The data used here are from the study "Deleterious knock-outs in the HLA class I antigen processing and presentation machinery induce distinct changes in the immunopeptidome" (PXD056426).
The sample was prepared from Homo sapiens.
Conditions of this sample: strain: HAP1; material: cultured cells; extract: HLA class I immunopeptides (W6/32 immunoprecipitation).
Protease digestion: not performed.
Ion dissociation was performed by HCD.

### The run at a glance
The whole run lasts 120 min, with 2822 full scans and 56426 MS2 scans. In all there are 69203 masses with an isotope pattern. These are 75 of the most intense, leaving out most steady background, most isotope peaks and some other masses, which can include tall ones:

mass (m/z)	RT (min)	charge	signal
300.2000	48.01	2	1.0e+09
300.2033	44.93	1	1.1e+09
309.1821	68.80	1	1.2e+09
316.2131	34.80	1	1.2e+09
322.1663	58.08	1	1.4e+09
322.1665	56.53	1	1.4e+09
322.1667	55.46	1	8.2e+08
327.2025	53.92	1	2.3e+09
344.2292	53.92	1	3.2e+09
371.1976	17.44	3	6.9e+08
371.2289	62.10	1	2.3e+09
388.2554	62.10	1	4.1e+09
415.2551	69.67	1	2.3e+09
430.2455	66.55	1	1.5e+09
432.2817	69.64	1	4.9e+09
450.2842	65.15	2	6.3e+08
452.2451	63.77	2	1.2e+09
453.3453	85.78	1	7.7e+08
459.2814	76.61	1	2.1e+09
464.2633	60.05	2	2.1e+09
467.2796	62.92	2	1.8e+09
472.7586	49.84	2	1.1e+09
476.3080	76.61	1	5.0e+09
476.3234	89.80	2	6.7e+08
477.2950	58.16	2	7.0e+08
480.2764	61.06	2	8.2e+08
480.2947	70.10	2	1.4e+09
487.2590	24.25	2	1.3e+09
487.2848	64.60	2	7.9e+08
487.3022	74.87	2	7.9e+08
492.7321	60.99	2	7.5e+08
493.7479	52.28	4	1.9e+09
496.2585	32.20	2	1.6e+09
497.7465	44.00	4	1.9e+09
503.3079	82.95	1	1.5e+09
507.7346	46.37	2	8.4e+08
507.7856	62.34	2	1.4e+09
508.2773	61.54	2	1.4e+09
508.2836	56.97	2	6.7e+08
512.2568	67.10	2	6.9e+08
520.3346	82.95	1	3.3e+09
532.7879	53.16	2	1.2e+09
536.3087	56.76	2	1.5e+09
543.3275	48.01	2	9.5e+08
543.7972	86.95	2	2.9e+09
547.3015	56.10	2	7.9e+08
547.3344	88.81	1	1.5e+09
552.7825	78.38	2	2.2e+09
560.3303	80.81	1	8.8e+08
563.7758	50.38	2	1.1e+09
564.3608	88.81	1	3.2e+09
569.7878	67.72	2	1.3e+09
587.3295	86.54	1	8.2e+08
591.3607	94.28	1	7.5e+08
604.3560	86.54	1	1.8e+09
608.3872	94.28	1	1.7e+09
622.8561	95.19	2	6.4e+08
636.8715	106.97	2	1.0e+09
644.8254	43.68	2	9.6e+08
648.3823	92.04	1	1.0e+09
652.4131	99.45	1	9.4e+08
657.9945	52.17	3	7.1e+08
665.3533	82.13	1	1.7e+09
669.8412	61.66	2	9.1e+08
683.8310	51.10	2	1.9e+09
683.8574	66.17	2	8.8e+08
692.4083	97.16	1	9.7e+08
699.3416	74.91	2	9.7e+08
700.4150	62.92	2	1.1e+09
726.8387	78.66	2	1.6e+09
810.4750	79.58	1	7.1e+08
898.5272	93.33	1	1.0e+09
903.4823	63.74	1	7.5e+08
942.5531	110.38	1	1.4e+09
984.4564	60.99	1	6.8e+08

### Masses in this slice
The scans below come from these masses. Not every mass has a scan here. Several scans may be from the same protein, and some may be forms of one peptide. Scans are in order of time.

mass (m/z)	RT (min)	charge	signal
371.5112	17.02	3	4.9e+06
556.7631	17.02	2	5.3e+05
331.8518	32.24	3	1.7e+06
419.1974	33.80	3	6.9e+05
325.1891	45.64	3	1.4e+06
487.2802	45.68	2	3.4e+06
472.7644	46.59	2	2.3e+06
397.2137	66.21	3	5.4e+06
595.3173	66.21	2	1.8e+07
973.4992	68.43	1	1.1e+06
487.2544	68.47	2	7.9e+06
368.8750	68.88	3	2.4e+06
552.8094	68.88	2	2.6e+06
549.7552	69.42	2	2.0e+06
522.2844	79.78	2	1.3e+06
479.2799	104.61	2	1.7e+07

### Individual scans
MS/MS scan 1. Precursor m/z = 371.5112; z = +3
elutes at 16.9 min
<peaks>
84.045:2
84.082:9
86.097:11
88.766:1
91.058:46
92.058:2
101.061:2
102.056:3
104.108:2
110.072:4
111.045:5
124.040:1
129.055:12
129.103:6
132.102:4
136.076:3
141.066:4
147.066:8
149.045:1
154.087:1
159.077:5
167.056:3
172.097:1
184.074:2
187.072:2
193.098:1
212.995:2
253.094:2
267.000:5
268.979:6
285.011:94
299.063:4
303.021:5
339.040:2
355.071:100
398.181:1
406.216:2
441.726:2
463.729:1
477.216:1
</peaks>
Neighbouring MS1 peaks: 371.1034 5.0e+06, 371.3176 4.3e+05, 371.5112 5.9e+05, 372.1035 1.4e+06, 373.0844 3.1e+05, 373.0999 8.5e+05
Ranked matches:
* GEDHGHKGYL (confidence 90%)
Annotated peaks:
imm. E-H2O: 84.045
imm. K-NH3: 84.082
imm. L/I: 86.097
imm. E: 102.056
imm. H: 110.072
y_1: 132.102
imm. Y: 136.076
a_2: 159.077
b_2: 187.072
y_7 2+: 406.216
y_8 2+: 463.729

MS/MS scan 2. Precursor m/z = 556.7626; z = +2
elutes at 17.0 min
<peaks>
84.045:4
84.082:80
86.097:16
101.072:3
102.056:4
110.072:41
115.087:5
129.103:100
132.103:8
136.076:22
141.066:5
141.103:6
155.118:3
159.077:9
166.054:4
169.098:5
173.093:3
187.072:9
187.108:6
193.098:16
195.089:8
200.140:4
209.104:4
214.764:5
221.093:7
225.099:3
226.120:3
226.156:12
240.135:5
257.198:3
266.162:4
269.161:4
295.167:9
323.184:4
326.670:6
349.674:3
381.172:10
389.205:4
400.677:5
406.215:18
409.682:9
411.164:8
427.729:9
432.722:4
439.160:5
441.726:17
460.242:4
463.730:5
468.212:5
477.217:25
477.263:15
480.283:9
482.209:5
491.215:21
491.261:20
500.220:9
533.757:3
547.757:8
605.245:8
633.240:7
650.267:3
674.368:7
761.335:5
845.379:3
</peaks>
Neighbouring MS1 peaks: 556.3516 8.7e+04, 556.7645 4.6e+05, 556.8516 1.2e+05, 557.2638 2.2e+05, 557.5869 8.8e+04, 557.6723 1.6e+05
Same neutral mass as scan 1, in a different charge state and at about the same time. Shared peaks include scan 1's b_2, y_1, y_7 2+ and y_8 2+.
Ranked matches:
* GEDHGHKGYL (confidence 99%)
Annotated peaks:
imm. E-H2O: 84.045
imm. K-NH3: 84.082
imm. L/I: 86.097
imm. E: 102.056
imm. H: 110.072
y_1: 132.103
imm. Y: 136.076
a_2: 159.077
b_2: 187.072
y_2: 295.167
GHK internal: 323.184
b_7 2+: 381.172
b_8-H2O 2+: 400.677
y_7 2+: 406.215
b_8 2+: 409.682
a_4: 411.164
b_4: 439.160
HGHK internal: 460.242
y_8 2+: 463.730
y_4: 480.283
b_9-H2O 2+: 482.209
b_9 2+: 491.215
prec-H2O 2+: 547.757
a_6: 605.245
b_6: 633.240
y_6: 674.368
b_7: 761.335

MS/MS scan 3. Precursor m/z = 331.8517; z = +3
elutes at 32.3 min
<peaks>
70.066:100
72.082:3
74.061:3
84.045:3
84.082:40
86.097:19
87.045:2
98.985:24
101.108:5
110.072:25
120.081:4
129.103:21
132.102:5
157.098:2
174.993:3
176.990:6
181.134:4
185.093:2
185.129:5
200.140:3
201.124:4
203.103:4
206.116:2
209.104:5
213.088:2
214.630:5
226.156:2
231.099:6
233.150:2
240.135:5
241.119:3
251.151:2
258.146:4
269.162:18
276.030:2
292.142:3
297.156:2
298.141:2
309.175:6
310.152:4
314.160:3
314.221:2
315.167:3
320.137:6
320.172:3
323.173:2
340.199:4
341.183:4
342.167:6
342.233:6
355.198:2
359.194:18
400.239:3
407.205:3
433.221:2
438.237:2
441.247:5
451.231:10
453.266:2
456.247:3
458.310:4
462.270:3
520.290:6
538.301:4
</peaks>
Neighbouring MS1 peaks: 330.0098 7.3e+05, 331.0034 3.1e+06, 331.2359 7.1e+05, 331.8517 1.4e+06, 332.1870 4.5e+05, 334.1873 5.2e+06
Ranked matches:
* KETPPTAHL (confidence 99%)
Annotated peaks:
imm. P: 70.066
imm. T: 74.061
imm. E-H2O: 84.045
imm. K-NH3: 84.082
imm. L/I: 86.097
a_1: 101.108
imm. H: 110.072
y_1: 132.102
ET-CO internal: 203.103
AH internal: 209.104
ET-H2O internal: 213.088
ET internal: 231.099
b_2-H2O: 240.135
b_2-NH3: 241.119
y_2-H2O: 251.151
b_2: 258.146
y_2: 269.162
TAH-H2O internal: 292.142
y_6-H2O 2+: 309.175
TAH internal: 310.152
y_3: 340.199
b_3-H2O: 341.183
b_3-NH3: 342.167
b_3: 359.194
PTAH internal: 407.205
y_8 2+: 433.221
b_4-H2O: 438.237
y_4: 441.247
b_4: 456.247
y_5-H2O: 520.290
y_5: 538.301

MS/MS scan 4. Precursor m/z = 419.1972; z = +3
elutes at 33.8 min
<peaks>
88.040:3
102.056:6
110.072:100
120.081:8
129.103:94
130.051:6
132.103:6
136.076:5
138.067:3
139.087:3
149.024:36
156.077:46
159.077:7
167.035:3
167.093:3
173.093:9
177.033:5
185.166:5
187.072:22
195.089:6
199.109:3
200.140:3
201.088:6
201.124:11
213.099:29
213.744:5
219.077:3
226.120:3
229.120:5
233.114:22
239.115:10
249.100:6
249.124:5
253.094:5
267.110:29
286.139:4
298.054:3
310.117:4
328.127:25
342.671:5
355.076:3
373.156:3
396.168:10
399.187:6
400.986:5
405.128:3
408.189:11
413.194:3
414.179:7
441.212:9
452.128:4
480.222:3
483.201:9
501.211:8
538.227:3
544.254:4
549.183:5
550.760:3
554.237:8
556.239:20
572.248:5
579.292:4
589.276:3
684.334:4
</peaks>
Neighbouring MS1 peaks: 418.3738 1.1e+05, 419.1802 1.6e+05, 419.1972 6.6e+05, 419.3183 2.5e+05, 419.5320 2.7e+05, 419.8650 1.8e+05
Ranked matches:
* HEFSAKDIDGH (confidence 99%)
Annotated peaks:
imm. D: 88.040
imm. E: 102.056
imm. H: 110.072
imm. F: 120.081
y_1-H2O: 138.067
y_1: 156.077
SA internal: 159.077
y_2-H2O: 195.089
AK internal: 200.140
DI-CO internal: 201.124
y_2: 213.099
DI internal: 229.120
a_2: 239.115
b_2-H2O: 249.100
b_2: 267.110
IDG internal: 286.139
y_3-H2O: 310.117
y_3: 328.127
y_6 2+: 342.671
b_3-H2O: 396.168
b_7-H2O 2+: 399.187
b_7 2+: 408.189
prec-H2O 3+: 413.194
b_3: 414.179
y_4: 441.212
b_4-H2O: 483.201
b_4: 501.211
y_5-H2O: 538.227
a_5: 544.254
b_10 2+: 550.760
b_5-H2O: 554.237
y_5: 556.239
b_5: 572.248
y_6: 684.334

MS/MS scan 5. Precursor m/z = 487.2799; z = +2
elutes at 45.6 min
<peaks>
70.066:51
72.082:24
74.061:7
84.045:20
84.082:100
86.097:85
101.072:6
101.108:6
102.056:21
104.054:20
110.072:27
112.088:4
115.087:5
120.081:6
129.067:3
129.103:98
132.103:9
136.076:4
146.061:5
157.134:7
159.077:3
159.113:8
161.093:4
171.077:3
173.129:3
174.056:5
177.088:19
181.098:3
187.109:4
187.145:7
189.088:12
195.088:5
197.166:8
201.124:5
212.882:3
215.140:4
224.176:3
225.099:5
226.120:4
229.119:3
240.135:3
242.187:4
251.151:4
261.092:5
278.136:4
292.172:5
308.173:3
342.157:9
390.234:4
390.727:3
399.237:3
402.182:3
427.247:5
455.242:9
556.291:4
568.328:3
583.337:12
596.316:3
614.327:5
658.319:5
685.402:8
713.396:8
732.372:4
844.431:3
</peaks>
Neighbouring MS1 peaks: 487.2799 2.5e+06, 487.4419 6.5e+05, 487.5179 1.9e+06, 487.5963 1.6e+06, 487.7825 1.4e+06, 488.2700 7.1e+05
Ranked matches:
* KLFGHLTSA (confidence 95%)
Annotated peaks:
imm. T: 74.061
imm. K-NH3: 84.082
imm. L/I: 86.097
a_1: 101.108
imm. H: 110.072
imm. F: 120.081
y_2-H2O: 159.077
y_2: 177.088
b_2-H2O: 224.176
b_2: 242.187
y_3: 278.136
b_5 2+: 292.172
GHL internal: 308.173
FGH internal: 342.157
b_7-H2O 2+: 390.234
b_7-NH3 2+: 390.727
b_7 2+: 399.237
LFGH internal: 455.242
b_5: 583.337
y_7: 732.372

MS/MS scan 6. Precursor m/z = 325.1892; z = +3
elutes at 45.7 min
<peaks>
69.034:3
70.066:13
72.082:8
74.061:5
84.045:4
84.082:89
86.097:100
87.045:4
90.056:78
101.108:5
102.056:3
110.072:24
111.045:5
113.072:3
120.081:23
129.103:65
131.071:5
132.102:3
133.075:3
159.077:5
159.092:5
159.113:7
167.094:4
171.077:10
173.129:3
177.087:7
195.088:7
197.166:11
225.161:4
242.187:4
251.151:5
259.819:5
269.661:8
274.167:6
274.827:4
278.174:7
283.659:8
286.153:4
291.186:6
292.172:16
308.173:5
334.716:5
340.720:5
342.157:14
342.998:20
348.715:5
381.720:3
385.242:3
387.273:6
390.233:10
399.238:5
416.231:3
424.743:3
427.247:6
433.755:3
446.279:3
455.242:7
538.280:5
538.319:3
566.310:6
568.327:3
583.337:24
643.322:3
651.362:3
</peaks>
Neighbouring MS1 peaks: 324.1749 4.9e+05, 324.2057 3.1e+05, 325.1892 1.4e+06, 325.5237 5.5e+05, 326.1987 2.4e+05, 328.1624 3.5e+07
The same neutral mass as scan 5, at another charge and at about the same time. Shared peaks include scan 5's b_2, b_5, b_5 2+, b_7 2+ and y_2.
Ranked matches:
* KLFGHLTSA (confidence 99%)
Annotated peaks:
imm. T: 74.061
imm. K-NH3: 84.082
imm. L/I: 86.097
y_1: 90.056
a_1: 101.108
imm. H: 110.072
imm. F: 120.081
y_2-H2O: 159.077
GH-CO internal: 167.094
y_2: 177.087
GH internal: 195.088
b_2-NH3: 225.161
b_2: 242.187
HL internal: 251.151
b_5-NH3 2+: 283.659
b_5 2+: 292.172
GHL internal: 308.173
FGH internal: 342.157
b_6 2+: 348.715
b_7-H2O 2+: 390.233
b_7 2+: 399.238
b_4: 446.279
LFGH internal: 455.242
b_5-NH3: 566.310
b_5: 583.337

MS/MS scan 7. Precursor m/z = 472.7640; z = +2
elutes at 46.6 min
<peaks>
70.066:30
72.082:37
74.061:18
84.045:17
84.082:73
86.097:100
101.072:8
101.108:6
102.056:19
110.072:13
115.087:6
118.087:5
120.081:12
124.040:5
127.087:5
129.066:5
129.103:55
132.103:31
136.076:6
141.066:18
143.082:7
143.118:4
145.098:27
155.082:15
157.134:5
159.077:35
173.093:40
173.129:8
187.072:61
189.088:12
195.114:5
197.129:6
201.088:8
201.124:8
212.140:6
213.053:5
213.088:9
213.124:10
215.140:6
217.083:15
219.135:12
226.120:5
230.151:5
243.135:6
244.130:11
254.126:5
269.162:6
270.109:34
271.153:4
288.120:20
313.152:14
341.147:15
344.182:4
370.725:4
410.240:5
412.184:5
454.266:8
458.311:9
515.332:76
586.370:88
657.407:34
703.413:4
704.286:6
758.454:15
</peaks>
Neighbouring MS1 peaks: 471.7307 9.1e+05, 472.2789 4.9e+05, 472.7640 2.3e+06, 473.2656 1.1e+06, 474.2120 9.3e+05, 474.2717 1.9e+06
Ranked matches:
* GETAAGGRLL (confidence 99%)
Annotated peaks:
imm. T: 74.061
imm. E-H2O: 84.045
imm. L/I: 86.097
AG-CO internal: 101.072
imm. E: 102.056
AA-CO internal: 115.087
AG internal: 129.066
y_1: 132.103
AA internal: 143.082
TA-CO internal: 145.098
TA-H2O internal: 155.082
a_2: 159.077
TA internal: 173.093
b_2: 187.072
TAA-H2O internal: 226.120
TAA internal: 244.130
b_3-H2O: 270.109
GGR internal: 271.153
b_3: 288.120
b_4-H2O: 341.147
y_8-H2O 2+: 370.725
b_5-H2O: 412.184
y_4: 458.311
y_5: 515.332
y_6: 586.370
y_7: 657.407
y_8: 758.454

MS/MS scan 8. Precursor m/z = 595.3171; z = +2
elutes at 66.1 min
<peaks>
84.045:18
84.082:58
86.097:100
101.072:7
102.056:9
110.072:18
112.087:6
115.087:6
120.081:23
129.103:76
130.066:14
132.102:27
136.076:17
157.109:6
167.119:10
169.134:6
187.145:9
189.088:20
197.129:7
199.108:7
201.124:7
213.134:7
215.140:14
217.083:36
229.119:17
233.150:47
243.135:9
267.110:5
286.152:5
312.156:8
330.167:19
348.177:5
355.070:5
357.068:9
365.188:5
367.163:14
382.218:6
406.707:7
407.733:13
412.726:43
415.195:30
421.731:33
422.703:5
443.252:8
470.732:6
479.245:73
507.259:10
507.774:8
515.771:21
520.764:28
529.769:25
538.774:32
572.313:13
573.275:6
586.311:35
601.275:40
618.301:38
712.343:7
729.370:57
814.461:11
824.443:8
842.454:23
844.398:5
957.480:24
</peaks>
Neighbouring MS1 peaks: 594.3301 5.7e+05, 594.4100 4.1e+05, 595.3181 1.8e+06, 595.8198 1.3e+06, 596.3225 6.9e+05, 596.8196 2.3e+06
Ranked matches:
* REEWKLDTL (confidence 99%)
Annotated peaks:
imm. E-H2O: 84.045
imm. K-NH3: 84.082
imm. L/I: 86.097
imm. E: 102.056
imm. R-NH3: 112.087
y_1: 132.102
DT-CO internal: 189.088
LD-CO internal: 201.124
y_2-H2O: 215.140
DT internal: 217.083
LD internal: 229.119
y_2: 233.150
b_2: 286.152
y_3-H2O: 330.167
y_3: 348.177
b_5 2+: 365.188
b_6-H2O 2+: 412.726
b_3: 415.195
b_6 2+: 421.731
y_4-H2O: 443.252
b_7-NH3 2+: 470.732
b_7 2+: 479.245
b_8-H2O 2+: 520.764
b_8 2+: 529.769
prec-H2O 2+: 586.311
b_4: 601.275
b_5-NH3: 712.343
b_5: 729.370
a_6: 814.461
b_6-H2O: 824.443
b_6: 842.454
b_7: 957.480

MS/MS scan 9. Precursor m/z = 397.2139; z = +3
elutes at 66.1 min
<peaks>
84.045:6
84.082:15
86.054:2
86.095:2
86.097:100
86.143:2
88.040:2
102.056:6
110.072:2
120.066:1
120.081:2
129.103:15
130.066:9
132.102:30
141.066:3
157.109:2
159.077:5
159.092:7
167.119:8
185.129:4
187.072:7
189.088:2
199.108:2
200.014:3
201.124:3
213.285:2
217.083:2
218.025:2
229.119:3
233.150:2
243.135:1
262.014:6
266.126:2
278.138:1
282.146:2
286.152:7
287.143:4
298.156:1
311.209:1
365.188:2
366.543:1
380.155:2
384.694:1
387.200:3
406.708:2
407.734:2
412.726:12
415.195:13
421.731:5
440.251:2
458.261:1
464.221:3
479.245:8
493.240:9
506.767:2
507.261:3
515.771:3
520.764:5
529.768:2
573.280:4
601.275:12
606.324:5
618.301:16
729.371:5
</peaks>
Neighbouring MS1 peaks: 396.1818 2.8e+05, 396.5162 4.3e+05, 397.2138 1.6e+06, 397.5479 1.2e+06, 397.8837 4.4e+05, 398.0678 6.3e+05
The same neutral mass as scan 8, in a different charge state and at about the same time. Recurring here: that scan's b_4, b_5, b_5 2+, b_6 2+, b_7 2+, b_8 2+, y_1 and y_2.
Ranked matches:
* REEWKLDTL (confidence 99%)
Annotated peaks:
imm. E-H2O: 84.045
imm. K-NH3: 84.082
imm. L/I: 86.097
imm. D: 88.040
imm. E: 102.056
y_1: 132.102
imm. W: 159.092
DT-CO internal: 189.088
LD-CO internal: 201.124
DT internal: 217.083
LD internal: 229.119
y_2: 233.150
b_2: 286.152
b_5 2+: 365.188
a_3: 387.200
b_6-H2O 2+: 412.726
b_3: 415.195
b_6 2+: 421.731
KLDT internal: 458.261
b_7 2+: 479.245
b_8-H2O 2+: 520.764
b_8 2+: 529.768
a_4: 573.280
b_4: 601.275
b_5: 729.371

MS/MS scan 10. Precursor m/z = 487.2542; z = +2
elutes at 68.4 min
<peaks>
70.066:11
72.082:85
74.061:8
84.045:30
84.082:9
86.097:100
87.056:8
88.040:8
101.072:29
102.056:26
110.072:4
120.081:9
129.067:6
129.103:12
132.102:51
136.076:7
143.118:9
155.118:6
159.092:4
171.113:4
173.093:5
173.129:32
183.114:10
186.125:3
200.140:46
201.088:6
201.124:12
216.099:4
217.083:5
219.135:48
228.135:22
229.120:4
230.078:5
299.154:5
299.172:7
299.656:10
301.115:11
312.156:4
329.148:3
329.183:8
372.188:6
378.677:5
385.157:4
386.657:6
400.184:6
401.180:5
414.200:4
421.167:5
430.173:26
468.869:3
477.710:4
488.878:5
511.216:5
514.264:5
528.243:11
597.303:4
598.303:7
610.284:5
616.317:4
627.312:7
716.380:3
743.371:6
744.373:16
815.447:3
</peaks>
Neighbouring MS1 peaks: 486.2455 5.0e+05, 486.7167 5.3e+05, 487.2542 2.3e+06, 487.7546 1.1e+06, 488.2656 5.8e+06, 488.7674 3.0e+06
Ranked matches:
* NLADNVQSI (confidence 99%)
Annotated peaks:
imm. V: 72.082
imm. Q-NH3: 84.045
imm. L/I: 86.097
a_1: 87.056
imm. D: 88.040
imm. Q: 101.072
y_1: 132.102
a_2: 200.140
y_2-H2O: 201.124
QS internal: 216.099
y_2: 219.135
b_2: 228.135
DN internal: 230.078
b_3: 299.172
ADN internal: 301.115
DNV internal: 329.148
y_3-H2O: 329.183
ADNV internal: 400.184
b_4: 414.200
b_5-NH3: 511.216
b_5: 528.243
b_6-NH3: 610.284
b_6: 627.312

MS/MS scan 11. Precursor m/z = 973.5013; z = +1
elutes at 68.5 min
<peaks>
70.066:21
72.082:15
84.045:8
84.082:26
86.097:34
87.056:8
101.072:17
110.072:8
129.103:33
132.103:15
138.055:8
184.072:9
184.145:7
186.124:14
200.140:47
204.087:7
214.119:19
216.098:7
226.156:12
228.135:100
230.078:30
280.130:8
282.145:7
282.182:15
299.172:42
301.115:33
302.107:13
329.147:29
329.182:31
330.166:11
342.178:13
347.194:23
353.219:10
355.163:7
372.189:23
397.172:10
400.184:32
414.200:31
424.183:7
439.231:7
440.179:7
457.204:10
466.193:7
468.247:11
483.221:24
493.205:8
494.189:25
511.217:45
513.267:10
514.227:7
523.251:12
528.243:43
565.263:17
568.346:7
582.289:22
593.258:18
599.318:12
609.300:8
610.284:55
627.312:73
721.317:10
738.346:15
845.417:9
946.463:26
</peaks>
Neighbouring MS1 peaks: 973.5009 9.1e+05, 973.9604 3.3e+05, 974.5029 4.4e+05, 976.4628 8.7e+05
Same neutral mass as scan 10, at another charge and at about the same time. Recurring here: that scan's b_2, b_3, b_4, b_5, b_6 and y_1.
Ranked matches:
* NLADNVQSI (confidence 99%)
Annotated peaks:
imm. V: 72.082
imm. Q-NH3: 84.045
imm. L/I: 86.097
a_1: 87.056
imm. Q: 101.072
y_1: 132.103
NV-CO internal: 186.124
a_2: 200.140
NV internal: 214.119
QS internal: 216.098
b_2: 228.135
DN internal: 230.078
b_3: 299.172
ADN internal: 301.115
DNV internal: 329.147
y_3-H2O: 329.182
NVQ internal: 342.178
y_3: 347.194
b_4-NH3: 397.172
ADNV internal: 400.184
b_4: 414.200
DNVQ internal: 457.204
b_5-NH3: 511.217
b_5: 528.243
a_6: 599.318
b_6-H2O: 609.300
b_6-NH3: 610.284
b_6: 627.312
b_7-NH3: 738.346

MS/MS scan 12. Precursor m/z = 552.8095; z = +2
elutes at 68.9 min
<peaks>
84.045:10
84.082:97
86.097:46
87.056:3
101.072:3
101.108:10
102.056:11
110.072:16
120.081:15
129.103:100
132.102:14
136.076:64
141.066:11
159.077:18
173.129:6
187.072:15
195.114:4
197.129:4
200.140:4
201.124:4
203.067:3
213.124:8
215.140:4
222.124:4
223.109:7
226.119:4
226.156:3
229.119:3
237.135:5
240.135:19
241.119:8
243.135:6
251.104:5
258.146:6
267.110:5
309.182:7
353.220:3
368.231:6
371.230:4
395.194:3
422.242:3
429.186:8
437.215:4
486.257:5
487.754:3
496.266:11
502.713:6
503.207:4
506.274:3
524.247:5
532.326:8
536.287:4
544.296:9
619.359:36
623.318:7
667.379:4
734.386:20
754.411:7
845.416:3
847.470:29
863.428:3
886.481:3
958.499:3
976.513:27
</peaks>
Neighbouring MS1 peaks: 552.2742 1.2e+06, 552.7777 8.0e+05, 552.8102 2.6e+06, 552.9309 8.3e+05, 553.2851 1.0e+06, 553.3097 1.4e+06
Ranked matches:
* KELDSPFRL (confidence 99%)
Annotated peaks:
imm. E-H2O: 84.045
imm. K-NH3: 84.082
imm. L/I: 86.097
a_1: 101.108
imm. E: 102.056
imm. F: 120.081
y_1: 132.102
b_2-H2O: 240.135
b_2-NH3: 241.119
b_2: 258.146
b_3-H2O: 353.220
b_3: 371.230
b_4: 486.257
y_4: 532.326
prec-NH3 2+: 544.296
y_5: 619.359
y_6: 734.386
y_7: 847.470
y_8-H2O: 958.499
y_8: 976.513

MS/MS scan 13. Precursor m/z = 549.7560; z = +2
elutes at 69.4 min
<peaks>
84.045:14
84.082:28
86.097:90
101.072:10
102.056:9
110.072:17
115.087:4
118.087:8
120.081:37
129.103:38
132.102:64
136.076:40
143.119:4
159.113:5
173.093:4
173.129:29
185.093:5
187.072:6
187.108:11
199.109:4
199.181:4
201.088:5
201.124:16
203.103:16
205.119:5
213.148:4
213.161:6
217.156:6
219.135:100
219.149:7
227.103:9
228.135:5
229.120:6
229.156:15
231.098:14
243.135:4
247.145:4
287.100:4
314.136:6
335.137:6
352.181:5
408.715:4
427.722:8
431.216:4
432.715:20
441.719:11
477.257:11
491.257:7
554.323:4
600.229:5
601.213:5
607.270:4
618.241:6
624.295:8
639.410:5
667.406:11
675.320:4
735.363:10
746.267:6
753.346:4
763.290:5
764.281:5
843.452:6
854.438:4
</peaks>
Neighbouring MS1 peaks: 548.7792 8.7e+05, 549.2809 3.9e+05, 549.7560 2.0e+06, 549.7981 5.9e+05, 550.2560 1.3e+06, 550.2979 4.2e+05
Ranked matches:
* TETDNGYVSL (confidence 90%)
Annotated peaks:
imm. E-H2O: 84.045
imm. L/I: 86.097
imm. E: 102.056
y_1: 132.102
imm. Y: 136.076
VS-CO internal: 159.113
VS internal: 187.108
y_2-H2O: 201.124
a_2: 203.103
y_2: 219.135
b_2: 231.098
DNG internal: 287.100
b_3-H2O: 314.136
NGY internal: 335.137
b_6-H2O: 600.229
b_6-NH3: 601.213
b_6: 618.241
b_7-H2O: 763.290
b_7-NH3: 764.281

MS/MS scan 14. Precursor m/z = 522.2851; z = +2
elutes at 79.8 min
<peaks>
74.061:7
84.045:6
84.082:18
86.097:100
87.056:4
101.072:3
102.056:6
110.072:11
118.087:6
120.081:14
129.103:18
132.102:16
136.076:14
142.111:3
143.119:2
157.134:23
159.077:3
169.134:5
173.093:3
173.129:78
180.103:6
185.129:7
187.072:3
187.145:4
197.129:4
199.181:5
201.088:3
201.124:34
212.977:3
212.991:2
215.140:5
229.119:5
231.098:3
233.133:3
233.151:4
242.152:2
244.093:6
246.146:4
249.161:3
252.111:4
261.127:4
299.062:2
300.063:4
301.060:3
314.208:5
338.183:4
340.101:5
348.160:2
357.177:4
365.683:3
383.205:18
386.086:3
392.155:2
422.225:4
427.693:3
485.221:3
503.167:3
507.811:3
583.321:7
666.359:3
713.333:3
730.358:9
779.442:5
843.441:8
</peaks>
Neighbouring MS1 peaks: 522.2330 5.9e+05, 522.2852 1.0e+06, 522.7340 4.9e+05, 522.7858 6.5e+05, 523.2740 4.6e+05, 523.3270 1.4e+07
Ranked matches:
* SLLM[+15.9949]SIHNI (confidence 99%)
Annotated peaks:
imm. L/I: 86.097
imm. N: 87.056
imm. H: 110.072
y_1: 132.102
a_2: 173.129
b_2: 201.124
y_2-NH3: 229.119
LM[+15.9949]-CO internal: 233.133
y_2: 246.146
HN internal: 252.111
LM[+15.9949] internal: 261.127
b_3: 314.208
SIH internal: 338.183
LM[+15.9949]S internal: 348.160
y_6 2+: 365.683
y_3: 383.205
y_7 2+: 422.225
M[+15.9949]SIH internal: 485.221
y_5: 583.321
y_6-CH4SO: 666.359
y_6-NH3: 713.333
y_6: 730.358
y_7-CH4SO: 779.442
y_7: 843.441

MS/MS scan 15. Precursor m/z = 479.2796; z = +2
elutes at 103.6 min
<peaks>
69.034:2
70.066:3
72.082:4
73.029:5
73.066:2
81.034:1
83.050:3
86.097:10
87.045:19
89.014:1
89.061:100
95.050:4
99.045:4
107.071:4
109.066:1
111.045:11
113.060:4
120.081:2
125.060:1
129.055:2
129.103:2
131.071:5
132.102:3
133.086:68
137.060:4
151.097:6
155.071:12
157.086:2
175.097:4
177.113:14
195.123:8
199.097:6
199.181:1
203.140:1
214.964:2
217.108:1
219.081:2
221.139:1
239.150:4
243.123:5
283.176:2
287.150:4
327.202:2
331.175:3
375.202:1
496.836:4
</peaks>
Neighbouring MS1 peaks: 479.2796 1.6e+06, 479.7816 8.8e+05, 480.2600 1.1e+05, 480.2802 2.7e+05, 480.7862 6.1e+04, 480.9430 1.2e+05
Ranked matches: none found

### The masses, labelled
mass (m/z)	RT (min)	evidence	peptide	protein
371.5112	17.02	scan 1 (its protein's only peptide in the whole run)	GEDHGHKGYL	BLMH (rests on one peptide)
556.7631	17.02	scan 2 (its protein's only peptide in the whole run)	GEDHGHKGYL	BLMH (rests on one peptide)
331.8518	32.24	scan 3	KETPPTAHL	ANKHD1
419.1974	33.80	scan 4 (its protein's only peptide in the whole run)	HEFSAKDIDGH	GPX4 (rests on one peptide)
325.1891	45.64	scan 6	KLFGHLTSA	PHTF2
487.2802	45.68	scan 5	KLFGHLTSA	PHTF2
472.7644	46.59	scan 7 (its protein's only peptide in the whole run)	GETAAGGRLL	IMPACT (rests on one peptide)
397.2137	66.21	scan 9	REEWKLDTL	EIF4A1 (or a close relative)
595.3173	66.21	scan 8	REEWKLDTL	EIF4A1 (or a close relative)
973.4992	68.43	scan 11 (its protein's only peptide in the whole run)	NLADNVQSI	CEBPG (rests on one peptide)
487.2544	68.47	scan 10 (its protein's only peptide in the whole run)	NLADNVQSI	CEBPG (rests on one peptide)
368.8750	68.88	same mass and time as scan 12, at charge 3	KELDSPFRL	PHTF2
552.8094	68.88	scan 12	KELDSPFRL	PHTF2
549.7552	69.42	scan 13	TETDNGYVSL	PHTF2
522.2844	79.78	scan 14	SLLM[+15.9949]SIHNI	PIPSL (or a close relative)
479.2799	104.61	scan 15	unassigned	-

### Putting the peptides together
- Scans 5, 6, 12 and 13: 3 peptides of Protein PHTF2 (PHTF2, Q8N3S3). These scans cover residues 271-280, 586-594 and 737-745 of its 785 residues.